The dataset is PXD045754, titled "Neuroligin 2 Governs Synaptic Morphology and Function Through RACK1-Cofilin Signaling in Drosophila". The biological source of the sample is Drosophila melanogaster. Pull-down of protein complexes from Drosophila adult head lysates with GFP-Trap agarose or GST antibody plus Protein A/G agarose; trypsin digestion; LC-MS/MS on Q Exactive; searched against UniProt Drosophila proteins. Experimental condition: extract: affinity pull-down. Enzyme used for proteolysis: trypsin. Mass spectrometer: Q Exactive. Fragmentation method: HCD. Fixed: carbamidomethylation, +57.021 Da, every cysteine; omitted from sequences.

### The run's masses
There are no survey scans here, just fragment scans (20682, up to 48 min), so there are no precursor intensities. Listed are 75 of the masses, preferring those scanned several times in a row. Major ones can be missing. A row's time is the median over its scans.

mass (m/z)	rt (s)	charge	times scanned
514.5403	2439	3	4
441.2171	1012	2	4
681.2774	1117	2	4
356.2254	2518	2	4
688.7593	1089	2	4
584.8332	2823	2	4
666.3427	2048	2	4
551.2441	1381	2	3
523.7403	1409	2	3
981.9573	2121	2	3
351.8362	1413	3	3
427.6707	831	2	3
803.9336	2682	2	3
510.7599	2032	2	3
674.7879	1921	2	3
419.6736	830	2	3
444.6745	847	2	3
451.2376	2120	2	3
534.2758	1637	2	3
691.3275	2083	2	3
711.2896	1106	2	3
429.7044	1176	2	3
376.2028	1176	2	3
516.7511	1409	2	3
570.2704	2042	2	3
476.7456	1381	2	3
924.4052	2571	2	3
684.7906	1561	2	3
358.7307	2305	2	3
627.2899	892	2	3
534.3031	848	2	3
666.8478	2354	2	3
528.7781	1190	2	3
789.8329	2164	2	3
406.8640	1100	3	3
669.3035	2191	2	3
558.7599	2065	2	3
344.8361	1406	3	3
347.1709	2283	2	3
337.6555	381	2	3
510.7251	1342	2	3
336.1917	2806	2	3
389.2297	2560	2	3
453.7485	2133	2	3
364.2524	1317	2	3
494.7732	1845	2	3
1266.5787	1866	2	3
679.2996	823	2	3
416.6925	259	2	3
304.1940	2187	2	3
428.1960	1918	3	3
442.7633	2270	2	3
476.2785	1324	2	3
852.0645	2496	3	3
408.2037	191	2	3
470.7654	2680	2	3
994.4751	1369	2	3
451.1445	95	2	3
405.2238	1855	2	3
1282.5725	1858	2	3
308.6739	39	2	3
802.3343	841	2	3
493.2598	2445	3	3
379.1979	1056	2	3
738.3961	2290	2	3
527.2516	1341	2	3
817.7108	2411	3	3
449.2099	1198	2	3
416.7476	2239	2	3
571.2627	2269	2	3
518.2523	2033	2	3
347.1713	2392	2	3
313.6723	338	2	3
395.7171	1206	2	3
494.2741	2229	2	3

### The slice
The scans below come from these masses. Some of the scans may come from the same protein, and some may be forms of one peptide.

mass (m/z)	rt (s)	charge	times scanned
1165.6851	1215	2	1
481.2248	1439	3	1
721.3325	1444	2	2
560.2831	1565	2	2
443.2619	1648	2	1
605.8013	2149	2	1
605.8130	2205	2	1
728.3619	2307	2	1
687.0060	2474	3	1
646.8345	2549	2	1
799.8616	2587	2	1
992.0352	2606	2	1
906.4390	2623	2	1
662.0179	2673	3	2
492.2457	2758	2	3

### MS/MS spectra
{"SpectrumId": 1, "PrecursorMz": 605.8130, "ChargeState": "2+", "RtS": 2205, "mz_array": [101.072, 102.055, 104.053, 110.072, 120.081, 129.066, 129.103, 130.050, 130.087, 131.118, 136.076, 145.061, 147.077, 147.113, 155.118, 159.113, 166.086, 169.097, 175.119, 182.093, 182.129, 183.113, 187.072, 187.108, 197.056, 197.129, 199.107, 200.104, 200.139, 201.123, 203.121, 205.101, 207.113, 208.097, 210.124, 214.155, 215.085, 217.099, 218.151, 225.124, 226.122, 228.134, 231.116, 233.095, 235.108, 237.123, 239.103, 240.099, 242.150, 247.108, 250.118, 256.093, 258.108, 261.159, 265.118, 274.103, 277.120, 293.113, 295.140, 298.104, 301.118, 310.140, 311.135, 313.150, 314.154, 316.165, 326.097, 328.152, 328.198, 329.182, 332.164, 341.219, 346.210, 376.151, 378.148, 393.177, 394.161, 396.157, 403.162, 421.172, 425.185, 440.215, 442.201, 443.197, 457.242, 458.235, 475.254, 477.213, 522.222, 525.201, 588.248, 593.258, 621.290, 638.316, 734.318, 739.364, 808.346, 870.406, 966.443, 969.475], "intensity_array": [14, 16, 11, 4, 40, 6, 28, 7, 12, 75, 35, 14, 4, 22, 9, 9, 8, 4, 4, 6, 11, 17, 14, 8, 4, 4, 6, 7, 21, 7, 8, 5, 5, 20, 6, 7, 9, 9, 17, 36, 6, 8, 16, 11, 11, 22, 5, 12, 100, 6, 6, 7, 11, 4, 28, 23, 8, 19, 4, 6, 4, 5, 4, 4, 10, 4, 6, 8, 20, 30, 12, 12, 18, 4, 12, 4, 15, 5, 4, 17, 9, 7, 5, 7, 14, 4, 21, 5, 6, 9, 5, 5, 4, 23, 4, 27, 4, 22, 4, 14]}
What it could be: {"IQVMTYEQAK": "firm"}
Source protein: Catalase (Cat, P17336)
Peak identities:
101.072  immonium Q
102.055  immonium E
104.053  immonium M
129.103  y1-H2O
130.087  y1-NH3
136.076  immonium Y
147.113  y1
200.139  y2-H2O
201.123  y2-NH3
214.155  a2
218.151  y2
225.124  b2-NH3
242.150  b2
314.154  int. VMT-H2O
328.198  y3-H2O
329.182  y3-NH3
332.164  int. VMT
341.219  b3
346.210  y3
376.151  int. TYE-H2O
378.148  int. MTY-H2O
394.161  int. TYE
396.157  int. MTY
403.162  int. YEQ-H2O
421.172  int. YEQ
457.242  y4-H2O
475.254  y4
522.222  int. TYEQ
525.201  int. MTYE
621.290  y5-NH3
638.316  y5
739.364  y6
870.406  y7
969.475  y8

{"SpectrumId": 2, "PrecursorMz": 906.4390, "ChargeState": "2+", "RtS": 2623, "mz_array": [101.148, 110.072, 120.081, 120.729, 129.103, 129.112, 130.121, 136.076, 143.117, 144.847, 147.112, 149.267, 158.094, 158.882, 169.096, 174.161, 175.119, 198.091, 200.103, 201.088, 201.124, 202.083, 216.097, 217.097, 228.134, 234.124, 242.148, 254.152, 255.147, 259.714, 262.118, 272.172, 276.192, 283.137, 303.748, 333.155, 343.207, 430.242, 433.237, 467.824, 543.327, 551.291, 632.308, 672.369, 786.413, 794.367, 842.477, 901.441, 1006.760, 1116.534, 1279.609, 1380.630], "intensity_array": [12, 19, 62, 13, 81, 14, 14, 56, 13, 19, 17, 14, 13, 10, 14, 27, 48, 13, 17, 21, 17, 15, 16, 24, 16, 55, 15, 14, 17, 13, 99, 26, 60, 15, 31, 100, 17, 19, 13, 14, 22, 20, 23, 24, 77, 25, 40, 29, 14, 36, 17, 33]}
What it could be: not identified
Some peaks fit a peptide that may have been co-isolated: NFAVTYSQNNELSAPR/2 at m/z 905.94, with y1 175.119, b2 262.118, y2 272.172, b3 333.155, y3 343.207, y4 430.242, y5 543.327, y6 672.369, y7 786.413

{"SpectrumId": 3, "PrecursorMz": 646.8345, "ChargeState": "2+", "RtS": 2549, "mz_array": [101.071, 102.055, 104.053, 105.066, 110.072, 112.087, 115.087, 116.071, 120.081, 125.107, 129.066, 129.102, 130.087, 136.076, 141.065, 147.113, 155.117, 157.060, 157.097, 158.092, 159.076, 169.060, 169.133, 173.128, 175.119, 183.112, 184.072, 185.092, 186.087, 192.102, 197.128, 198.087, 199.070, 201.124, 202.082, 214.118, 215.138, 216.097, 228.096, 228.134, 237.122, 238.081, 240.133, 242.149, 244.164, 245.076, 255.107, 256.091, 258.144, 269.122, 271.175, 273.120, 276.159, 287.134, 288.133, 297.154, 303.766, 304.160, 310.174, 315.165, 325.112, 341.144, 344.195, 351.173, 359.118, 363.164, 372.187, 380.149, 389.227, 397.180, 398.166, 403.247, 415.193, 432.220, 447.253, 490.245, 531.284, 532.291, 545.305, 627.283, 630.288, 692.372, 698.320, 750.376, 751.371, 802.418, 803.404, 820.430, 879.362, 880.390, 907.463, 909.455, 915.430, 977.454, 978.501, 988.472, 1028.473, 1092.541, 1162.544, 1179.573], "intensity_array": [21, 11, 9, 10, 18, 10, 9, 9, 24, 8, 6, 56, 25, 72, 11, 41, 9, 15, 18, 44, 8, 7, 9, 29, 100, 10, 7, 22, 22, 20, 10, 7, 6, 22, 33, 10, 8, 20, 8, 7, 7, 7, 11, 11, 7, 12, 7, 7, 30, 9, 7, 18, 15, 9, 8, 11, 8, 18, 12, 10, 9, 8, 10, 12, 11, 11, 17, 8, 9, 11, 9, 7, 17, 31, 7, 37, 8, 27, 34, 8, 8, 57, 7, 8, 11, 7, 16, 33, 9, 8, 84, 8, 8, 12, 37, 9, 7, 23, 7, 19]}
What it could be: {"LSNASQFLQER": "firm"}
Source protein: Catalase (Cat, P17336)
Peak identities:
101.071  immonium Q
102.055  immonium E
112.087  immonium R-NH3
120.081  immonium F
158.092  y1-NH3
173.128  a2
175.119  y1
183.112  b2-H2O
201.124  b2
255.107  int. SNA-H2O
273.120  int. SNA
287.134  y2-NH3
297.154  b3-H2O
304.160  y2
315.165  b3
363.164  int. SQF
415.193  y3-NH3
432.220  y3
545.305  y4
692.372  y5
802.418  y6-H2O
803.404  y6-NH3
820.430  y6
907.463  y7
978.501  y8
1092.541  y9
1162.544  y10-NH3
1179.573  y10

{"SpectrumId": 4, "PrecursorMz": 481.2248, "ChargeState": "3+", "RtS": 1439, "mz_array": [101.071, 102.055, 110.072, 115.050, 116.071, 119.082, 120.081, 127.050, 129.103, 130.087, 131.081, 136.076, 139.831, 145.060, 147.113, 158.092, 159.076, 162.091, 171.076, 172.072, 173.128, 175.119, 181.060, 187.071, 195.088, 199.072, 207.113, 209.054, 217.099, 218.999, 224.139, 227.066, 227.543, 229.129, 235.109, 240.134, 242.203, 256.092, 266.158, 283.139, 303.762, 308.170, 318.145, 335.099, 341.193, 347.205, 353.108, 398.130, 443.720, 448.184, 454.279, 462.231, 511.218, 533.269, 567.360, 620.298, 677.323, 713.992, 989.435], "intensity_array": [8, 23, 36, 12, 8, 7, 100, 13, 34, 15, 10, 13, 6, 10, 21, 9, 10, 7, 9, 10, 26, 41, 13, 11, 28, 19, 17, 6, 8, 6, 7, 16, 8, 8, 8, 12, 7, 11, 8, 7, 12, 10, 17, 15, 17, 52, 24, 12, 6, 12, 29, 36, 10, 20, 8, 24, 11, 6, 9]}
What it could be: {"FSTVGGESGSADTAR": "firm"}
Source protein: Catalase (Cat, P17336)
Peak identities:
102.055  immonium E
120.081  immonium F
158.092  y1-NH3
175.119  y1
207.113  a2
217.099  b2-H2O
229.129  y2-NH3
235.109  b2
318.145  b3-H2O
347.205  y3
462.231  y4
533.269  y5
620.298  y6
677.323  y7
989.435  y11-H2O

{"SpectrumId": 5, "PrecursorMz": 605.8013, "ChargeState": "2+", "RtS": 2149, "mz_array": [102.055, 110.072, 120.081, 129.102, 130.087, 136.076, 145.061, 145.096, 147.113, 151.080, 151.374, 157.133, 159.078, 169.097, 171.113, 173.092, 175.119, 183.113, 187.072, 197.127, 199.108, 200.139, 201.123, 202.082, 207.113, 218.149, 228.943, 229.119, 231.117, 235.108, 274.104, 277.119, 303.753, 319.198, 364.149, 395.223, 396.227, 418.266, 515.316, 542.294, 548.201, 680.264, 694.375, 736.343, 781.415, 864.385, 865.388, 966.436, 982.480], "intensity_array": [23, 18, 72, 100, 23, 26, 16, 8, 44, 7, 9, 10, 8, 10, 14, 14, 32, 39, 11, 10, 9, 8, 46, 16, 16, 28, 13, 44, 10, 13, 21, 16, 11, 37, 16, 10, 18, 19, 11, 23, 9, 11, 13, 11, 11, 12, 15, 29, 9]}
What it could be: {"IDSNSFEVTAK": "firm"}
Source protein: RE22408p (SmydA-7, Q5U179)
Peak identities:
102.055  immonium E
120.081  immonium F
129.102  y1-H2O
130.087  y1-NH3
147.113  y1
200.139  y2-H2O
201.123  a2
218.149  y2
229.119  b2
319.198  y3
364.149  int. SFE
418.266  y4
694.375  y6
781.415  y7
982.480  y9

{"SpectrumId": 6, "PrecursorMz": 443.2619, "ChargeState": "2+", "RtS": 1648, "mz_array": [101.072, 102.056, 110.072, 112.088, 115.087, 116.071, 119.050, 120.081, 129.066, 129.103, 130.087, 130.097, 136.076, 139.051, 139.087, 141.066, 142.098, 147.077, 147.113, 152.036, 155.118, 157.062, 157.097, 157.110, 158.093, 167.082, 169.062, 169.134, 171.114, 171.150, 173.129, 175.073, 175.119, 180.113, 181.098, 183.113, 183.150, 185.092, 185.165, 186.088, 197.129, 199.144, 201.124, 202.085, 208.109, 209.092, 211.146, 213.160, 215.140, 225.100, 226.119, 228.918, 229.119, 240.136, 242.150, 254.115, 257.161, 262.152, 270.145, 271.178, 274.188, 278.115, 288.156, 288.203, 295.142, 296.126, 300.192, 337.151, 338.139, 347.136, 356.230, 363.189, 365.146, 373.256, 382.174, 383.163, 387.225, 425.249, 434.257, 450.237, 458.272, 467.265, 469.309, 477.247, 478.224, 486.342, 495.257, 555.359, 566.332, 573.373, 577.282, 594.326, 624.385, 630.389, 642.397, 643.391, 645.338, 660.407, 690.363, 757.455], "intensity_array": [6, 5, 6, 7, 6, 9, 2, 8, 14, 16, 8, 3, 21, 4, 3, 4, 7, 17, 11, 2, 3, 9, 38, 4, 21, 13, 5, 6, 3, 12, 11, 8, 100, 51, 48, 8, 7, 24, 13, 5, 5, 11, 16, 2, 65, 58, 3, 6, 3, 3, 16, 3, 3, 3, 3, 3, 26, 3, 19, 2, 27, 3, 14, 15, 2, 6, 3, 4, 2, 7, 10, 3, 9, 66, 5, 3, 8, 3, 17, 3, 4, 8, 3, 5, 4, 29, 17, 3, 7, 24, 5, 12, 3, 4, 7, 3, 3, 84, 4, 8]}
What it could be: {"QPSSIVVR": "firm"}
Source protein: Phenoloxidase-activating factor 2 (Sph35, Q86PE8)
Peak identities:
101.072  a1
112.088  immonium R-NH3
147.077  int. SS-CO
157.062  int. SS-H2O
157.097  int. PS-CO
157.110  y1-H2O
158.093  y1-NH3
167.082  int. PS-H2O
171.150  int. VV-CO
173.129  int. SI-CO
175.073  int. SS
175.119  y1
183.113  int. SI-H2O
185.092  int. PS
185.165  int. IV-CO
199.144  int. VV
201.124  int. SI
208.109  b2-H2O
209.092  b2-NH3
213.160  int. IV
226.119  b2
257.161  y2-NH3
270.145  int. SSI-H2O
274.188  y2
288.156  int. SSI
295.142  b3-H2O
296.126  b3-NH3
300.192  int. SIV
356.230  y3-NH3
373.256  y3
382.174  b4-H2O
387.225  int. SSIV
434.257  precursor-H2O²⁺
469.309  y4-NH3
486.342  y4
495.257  b5-H2O
555.359  y5-H2O
573.373  y5
594.326  b6-H2O
642.397  y6-H2O
660.407  y6
757.455  y7

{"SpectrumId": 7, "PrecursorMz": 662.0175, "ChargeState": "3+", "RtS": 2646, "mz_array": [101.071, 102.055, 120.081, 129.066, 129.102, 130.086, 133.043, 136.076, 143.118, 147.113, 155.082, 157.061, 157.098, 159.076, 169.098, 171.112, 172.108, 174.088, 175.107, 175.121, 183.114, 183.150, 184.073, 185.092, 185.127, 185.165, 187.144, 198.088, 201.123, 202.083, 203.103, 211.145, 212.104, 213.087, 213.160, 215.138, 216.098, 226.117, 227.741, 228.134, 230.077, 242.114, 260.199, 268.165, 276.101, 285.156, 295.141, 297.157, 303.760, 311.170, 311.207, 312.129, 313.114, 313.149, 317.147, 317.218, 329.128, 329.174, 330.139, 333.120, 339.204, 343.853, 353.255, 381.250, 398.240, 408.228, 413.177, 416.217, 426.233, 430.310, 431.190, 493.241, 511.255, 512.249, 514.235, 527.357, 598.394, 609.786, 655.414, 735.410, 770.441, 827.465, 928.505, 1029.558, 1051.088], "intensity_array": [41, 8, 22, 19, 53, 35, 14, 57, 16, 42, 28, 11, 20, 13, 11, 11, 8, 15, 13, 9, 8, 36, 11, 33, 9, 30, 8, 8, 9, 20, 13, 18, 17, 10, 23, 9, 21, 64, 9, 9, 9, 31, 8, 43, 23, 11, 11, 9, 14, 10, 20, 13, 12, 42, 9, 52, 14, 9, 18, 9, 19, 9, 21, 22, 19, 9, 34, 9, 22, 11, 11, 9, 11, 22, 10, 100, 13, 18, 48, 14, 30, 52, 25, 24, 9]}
What it could be: {"NSQTVSPGAITTGN(+0.98)GAPIGIK": "firm"}
Source protein: Catalase (Cat, P17336)
Peak identities:
101.071  immonium Q
129.102  y1-H2O
130.086  y1-NH3
147.113  y1
174.088  a2
184.073  b2-H2O
202.083  b2
226.117  int. PGA
230.077  int. GN(+0.98)G
242.114  int. SPG
260.199  y2
268.165  int. PIG
312.129  b3-H2O
313.114  b3-NH3
313.149  int. SPGA
317.147  int. SQT
317.218  y3
330.139  b3
339.204  int. PGAI
381.250  int. PIGI
413.177  b4-H2O
416.217  int. SQTV
431.190  b4
512.249  b5-H2O
527.357  y5
598.394  y6
655.414  y7
770.441  y8
827.465  y9
928.505  y10
1029.558  y11

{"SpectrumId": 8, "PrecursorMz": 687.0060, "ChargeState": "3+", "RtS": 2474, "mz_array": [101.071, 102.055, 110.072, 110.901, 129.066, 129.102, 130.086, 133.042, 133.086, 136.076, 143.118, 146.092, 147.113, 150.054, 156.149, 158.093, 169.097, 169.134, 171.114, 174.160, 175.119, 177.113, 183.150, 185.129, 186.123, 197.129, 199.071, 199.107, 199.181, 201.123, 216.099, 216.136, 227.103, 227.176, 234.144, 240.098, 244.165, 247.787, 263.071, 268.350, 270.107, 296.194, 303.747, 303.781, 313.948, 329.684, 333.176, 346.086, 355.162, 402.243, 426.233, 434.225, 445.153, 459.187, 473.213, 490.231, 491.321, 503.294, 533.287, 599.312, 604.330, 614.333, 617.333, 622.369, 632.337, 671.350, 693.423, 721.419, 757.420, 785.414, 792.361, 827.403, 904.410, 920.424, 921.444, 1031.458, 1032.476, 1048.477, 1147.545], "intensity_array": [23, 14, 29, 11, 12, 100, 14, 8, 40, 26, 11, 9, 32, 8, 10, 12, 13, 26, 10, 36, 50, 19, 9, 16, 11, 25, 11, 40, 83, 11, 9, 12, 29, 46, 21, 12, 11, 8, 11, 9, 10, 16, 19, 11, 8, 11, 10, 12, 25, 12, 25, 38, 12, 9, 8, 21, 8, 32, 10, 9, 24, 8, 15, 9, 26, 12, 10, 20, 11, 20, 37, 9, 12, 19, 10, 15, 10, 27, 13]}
What it could be: {"KVDM(+15.99)PVVPEQQCETNLR": "firm"}
Source protein: Phenoloxidase-activating factor 2 (Sph35, Q86PE8)
Peak identities:
101.071  immonium Q
102.055  immonium E
133.042  immonium C(cam)
158.093  y1-NH3
175.119  y1
402.243  y3
426.233  b4-CH4SO
473.213  b4-NH3
490.231  b4
503.294  y4
614.333  y5-H2O
632.337  y5
721.419  b7-CH4SO
757.420  a7
785.414  b7
792.361  y6
920.424  y7
1031.458  y8-NH3
1048.477  y8

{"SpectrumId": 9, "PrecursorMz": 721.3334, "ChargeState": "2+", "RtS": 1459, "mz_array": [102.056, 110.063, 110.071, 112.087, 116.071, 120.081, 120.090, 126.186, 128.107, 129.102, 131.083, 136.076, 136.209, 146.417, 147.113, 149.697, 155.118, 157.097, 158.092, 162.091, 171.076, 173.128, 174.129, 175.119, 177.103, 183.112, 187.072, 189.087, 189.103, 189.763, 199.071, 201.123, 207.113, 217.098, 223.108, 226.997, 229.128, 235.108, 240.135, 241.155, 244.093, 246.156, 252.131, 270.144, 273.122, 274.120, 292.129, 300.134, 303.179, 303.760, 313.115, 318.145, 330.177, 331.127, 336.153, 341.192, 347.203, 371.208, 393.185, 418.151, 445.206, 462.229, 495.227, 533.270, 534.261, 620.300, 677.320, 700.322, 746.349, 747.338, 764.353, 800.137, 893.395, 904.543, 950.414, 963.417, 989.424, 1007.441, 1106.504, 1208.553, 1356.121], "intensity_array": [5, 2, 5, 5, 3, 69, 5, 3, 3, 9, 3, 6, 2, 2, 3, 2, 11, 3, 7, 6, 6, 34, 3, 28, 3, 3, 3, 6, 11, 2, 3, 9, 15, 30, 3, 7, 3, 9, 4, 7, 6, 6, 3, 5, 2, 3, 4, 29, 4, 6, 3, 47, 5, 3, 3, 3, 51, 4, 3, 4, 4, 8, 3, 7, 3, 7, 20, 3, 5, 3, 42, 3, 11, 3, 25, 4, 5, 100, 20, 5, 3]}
The same neutral mass as scan 4, in a different charge state and at about the same time. The peaks in common include scan 4's b2, y1, y3, y4, y5, y6 and y7.
What it could be: {"FSTVGGESGSADTAR": "firm"}
Source protein: Catalase (Cat, P17336)
Peak identities:
102.056  immonium E
112.087  immonium R-NH3
120.081  immonium F
129.102  int. VG-CO
157.097  int. VG
158.092  y1-NH3
171.076  int. ST-H2O
173.128  int. TV-CO
175.119  y1
183.112  int. TV-H2O
187.072  int. GE
189.087  int. ST
201.123  int. TV
207.113  a2
217.098  b2-H2O
229.128  y2-NH3
235.108  b2
244.093  int. GGE
246.156  y2
318.145  b3-H2O
330.177  y3-NH3
331.127  int. GGES
336.153  b3
347.203  y3
445.206  y4-NH3
462.229  y4
533.270  y5
620.300  y6
677.320  y7
746.349  y8-H2O
747.338  b8-H2O
764.353  y8
893.395  y9
950.414  y10
989.424  y11-H2O
1007.441  y11
1106.504  y12

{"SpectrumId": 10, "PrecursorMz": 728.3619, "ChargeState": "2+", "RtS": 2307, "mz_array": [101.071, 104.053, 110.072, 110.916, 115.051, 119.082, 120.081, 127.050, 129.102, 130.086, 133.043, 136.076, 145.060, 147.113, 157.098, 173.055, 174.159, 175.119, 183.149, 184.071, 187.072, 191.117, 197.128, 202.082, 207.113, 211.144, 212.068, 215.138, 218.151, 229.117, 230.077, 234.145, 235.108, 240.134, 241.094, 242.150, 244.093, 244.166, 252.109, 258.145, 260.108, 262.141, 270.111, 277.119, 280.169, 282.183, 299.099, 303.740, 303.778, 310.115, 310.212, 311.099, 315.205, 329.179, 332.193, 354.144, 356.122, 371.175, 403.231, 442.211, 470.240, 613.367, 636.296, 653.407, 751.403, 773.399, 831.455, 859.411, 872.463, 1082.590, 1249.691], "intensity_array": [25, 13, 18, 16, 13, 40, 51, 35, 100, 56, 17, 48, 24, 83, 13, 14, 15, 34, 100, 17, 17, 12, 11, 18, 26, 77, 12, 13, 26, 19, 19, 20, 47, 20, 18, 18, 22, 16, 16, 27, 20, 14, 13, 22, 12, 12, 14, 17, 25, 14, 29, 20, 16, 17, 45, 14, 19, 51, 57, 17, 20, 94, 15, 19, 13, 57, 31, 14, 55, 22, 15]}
What it could be: {"GDGGSPLVCPIAGQK": "good"}
Source protein: Phenoloxidase-activating factor 2 (Sph35, Q86PE8)
Peak identities:
101.071  immonium Q
129.102  y1-H2O
130.086  y1-NH3
133.043  immonium C(cam)
145.060  a2
147.113  y1
173.055  b2
202.082  a3
212.068  b3-H2O
230.077  b3
242.150  int. IAG
258.145  y2-NH3
282.183  int. PIA
310.212  int. PLV
332.193  y3
356.122  b5-H2O
371.175  int. CPI
403.231  y4
442.211  int. CPIA
470.240  int. PLVC
613.367  y6
773.399  y7
872.463  y8

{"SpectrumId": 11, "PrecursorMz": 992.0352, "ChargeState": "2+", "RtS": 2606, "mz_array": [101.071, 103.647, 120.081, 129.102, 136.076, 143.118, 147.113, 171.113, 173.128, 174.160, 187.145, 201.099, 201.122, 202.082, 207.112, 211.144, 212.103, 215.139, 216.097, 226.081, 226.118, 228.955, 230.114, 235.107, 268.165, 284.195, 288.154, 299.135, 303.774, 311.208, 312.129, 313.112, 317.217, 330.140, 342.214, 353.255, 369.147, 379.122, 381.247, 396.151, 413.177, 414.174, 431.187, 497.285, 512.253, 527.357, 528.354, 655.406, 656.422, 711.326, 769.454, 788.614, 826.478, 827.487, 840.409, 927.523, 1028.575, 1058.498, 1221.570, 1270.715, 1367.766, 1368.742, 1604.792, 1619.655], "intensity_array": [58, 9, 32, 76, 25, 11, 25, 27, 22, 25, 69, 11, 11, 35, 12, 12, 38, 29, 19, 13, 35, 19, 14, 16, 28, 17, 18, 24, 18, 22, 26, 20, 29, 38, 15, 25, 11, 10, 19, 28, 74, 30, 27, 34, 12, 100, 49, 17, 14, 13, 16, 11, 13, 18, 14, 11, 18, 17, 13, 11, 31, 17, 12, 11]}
Against scan 7, the neutral mass is about 0.97 Da lighter. Recurring here: that scan's b2, b3, b4, y1, y3, y5 and y7. Moved by the same mass: scan 7's y8 to 769.454, y9 to 826.478, y10 to 927.523, y11 to 1028.575.
What it could be: {"NSQTVSPGAITTGNGAPIGIK": "good"}
Source protein: Catalase (Cat, P17336)
Peak identities:
101.071  immonium Q
129.102  y1-H2O
147.113  y1
202.082  b2
226.118  int. PGA
268.165  int. PIG
284.195  int. IGI
288.154  int. TVS
312.129  b3-H2O
313.112  b3-NH3
317.217  y3
330.140  b3
381.247  int. PIGI
413.177  b4-H2O
431.187  b4
512.253  b5-H2O
527.357  y5
655.406  y7
769.454  y8
826.478  y9
927.523  y10
1028.575  y11

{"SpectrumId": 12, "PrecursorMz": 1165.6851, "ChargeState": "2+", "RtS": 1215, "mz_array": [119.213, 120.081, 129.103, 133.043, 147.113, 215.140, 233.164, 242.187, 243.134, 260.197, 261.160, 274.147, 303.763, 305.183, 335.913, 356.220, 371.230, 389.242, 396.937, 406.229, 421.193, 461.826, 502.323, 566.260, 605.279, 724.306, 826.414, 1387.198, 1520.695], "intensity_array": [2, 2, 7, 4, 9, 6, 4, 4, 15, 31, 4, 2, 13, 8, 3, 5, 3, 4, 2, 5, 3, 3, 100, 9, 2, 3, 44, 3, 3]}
What it could be: unknown

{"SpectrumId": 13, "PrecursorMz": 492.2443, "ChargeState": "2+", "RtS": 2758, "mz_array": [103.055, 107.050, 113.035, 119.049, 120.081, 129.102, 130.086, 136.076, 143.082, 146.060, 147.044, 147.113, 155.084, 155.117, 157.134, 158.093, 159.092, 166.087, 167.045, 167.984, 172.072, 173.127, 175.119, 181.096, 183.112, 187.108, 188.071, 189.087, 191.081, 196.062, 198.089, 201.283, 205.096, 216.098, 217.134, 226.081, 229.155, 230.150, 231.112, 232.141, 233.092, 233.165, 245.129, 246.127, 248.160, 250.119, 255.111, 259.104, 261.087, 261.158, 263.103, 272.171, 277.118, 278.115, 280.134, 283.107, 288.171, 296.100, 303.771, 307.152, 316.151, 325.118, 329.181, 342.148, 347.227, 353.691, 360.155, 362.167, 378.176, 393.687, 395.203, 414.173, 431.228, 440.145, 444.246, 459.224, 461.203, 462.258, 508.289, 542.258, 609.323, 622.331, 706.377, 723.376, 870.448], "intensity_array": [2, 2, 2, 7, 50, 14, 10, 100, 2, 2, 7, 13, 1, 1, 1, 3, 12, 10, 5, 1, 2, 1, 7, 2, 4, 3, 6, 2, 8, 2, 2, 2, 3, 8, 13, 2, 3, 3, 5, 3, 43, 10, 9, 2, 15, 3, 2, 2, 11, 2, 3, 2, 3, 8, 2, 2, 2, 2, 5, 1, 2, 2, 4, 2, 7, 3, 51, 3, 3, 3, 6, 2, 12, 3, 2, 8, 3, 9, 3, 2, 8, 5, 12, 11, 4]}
What it could be: {"YNPFDVTK": "firm"}
Source protein: Catalase (Cat, P17336)
Peak identities:
120.081  immonium F
129.102  y1-H2O
130.086  y1-NH3
136.076  immonium Y
147.113  y1
217.134  int. PF-CO
230.150  y2-H2O
245.129  int. PF
248.160  y2
250.119  a2
261.087  b2-NH3
263.103  int. FD
278.115  b2
316.151  int. DVT
347.227  y3
353.691  y6²⁺
360.155  int. PFD
444.246  y4-H2O
459.224  int. PFDV
462.258  y4
609.323  y5
706.377  y6

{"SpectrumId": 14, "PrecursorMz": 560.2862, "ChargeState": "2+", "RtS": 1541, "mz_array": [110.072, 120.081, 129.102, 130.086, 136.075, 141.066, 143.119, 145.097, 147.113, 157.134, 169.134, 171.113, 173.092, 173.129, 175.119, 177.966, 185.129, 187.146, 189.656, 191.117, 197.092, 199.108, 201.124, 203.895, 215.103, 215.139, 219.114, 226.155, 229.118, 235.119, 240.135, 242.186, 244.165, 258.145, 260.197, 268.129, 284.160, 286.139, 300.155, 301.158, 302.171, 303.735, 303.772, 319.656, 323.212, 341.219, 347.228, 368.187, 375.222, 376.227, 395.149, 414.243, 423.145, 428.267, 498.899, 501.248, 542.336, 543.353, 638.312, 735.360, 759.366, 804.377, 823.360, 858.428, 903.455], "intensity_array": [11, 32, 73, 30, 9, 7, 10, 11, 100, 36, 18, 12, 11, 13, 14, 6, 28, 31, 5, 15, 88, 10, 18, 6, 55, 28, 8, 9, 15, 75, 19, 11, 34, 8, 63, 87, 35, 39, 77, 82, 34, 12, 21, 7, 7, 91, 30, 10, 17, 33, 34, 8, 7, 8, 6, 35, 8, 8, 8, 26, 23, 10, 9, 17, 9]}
What it could be: {"(+42.01)-ATAVPHCPPK": "firm"}
Source protein: NADH dehydrogenase [ubiquinone] 1 alpha subcomplex subunit 13 (ND-B16.6, Q9W402)
Peak identities:
110.072  immonium H
129.102  y1-H2O
130.086  y1-NH3
143.119  int. AV-CO
145.097  int. TA-CO
147.113  y1
171.113  int. AV
173.092  int. TA
197.092  b2-H2O
215.103  b2
226.155  y2-H2O
235.119  int. PH
244.165  y2
258.145  a3
268.129  b3-H2O
286.139  b3
301.158  b6-H2O²⁺
319.656  y5²⁺
341.219  y3
368.187  y6²⁺
395.149  int. PHC
501.248  y4
638.312  y5
735.360  y6

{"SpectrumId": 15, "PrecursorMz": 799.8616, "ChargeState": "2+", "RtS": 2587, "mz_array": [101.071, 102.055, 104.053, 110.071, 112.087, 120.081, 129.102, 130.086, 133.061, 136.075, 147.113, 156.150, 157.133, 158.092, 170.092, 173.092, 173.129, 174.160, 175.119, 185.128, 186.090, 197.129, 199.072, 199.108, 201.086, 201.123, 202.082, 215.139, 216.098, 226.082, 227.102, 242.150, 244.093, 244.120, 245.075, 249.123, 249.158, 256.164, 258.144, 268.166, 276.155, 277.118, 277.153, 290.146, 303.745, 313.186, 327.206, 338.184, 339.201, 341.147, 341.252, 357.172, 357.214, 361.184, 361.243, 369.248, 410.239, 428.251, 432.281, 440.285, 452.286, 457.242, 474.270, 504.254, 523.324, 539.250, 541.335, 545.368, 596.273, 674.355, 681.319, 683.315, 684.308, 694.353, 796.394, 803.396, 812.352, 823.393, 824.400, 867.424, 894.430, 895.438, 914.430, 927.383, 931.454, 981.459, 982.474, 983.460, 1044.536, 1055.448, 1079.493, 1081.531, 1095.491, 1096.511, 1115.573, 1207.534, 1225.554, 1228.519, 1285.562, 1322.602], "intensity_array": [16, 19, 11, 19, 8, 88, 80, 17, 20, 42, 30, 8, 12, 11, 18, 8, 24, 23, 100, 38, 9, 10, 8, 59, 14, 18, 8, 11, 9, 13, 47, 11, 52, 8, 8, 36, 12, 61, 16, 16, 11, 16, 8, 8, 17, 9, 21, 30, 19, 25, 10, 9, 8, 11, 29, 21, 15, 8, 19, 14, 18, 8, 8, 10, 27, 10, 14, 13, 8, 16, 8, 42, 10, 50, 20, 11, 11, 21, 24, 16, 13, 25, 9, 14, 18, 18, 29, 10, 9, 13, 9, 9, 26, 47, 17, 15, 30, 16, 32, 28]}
What it could be: {"FEPENSAEGYLADR isolated at M+1": "firm"}
Source protein: RE22408p (SmydA-7, Q5U179)
Peak identities:
102.055  immonium E
112.087  immonium R-NH3
120.081  immonium F
136.075  immonium Y
158.092  y1-NH3
175.119  y1
249.123  a2
277.118  b2
290.146  y2
341.147  int. PEN
361.184  y3
457.242  y4-NH3
474.270  y4
539.250  y10-H2O²⁺
694.353  y6
823.393  y7
824.400  y7 13C
894.430  y8
895.438  y8 13C
981.459  y9
1095.491  y10
1207.534  y11-NH3

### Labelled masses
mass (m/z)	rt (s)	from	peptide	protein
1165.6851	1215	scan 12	unknown	-
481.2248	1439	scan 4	FSTVGGESGSADTAR	Cat
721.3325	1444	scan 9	FSTVGGESGSADTAR	Cat
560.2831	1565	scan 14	(+42.01)-ATAVPHCPPK	ND-B16.6
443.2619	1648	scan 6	QPSSIVVR	Sph35
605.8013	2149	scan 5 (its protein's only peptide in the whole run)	IDSNSFEVTAK	SmydA-7 (rests on one peptide)
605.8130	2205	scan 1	IQVMTYEQAK	Cat
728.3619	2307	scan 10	GDGGSPLVCPIAGQK	Sph35
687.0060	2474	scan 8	KVDM(+15.99)PVVPEQQCETNLR	Sph35
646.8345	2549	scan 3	LSNASQFLQER	Cat
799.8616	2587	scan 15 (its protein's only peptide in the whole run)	FEPENSAEGYLADR isolated at M+1	SmydA-7 (rests on one peptide)
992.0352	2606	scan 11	NSQTVSPGAITTGNGAPIGIK	Cat
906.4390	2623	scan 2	unknown	-
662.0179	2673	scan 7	NSQTVSPGAITTGN(+0.98)GAPIGIK	Cat
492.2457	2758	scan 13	YNPFDVTK	Cat

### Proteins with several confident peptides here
- Scans 1, 3, 4, 7, 9, 11 and 13: 5 peptides of Catalase (Cat, P17336). These scans cover residues 16-36, 111-125, 279-288, 292-299 and 468-478 of its 506 residues.
- Scans 5 and 15: 2 peptides of RE22408p (SmydA-7, Q5U179). These scans cover residues 180-190 and 458-471 of its 488 residues.
- Scans 6, 8 and 10: 3 peptides of Phenoloxidase-activating factor 2 (Sph35, Q86PE8). These scans cover residues 199-206, 298-314 and 342-356 of its 406 residues.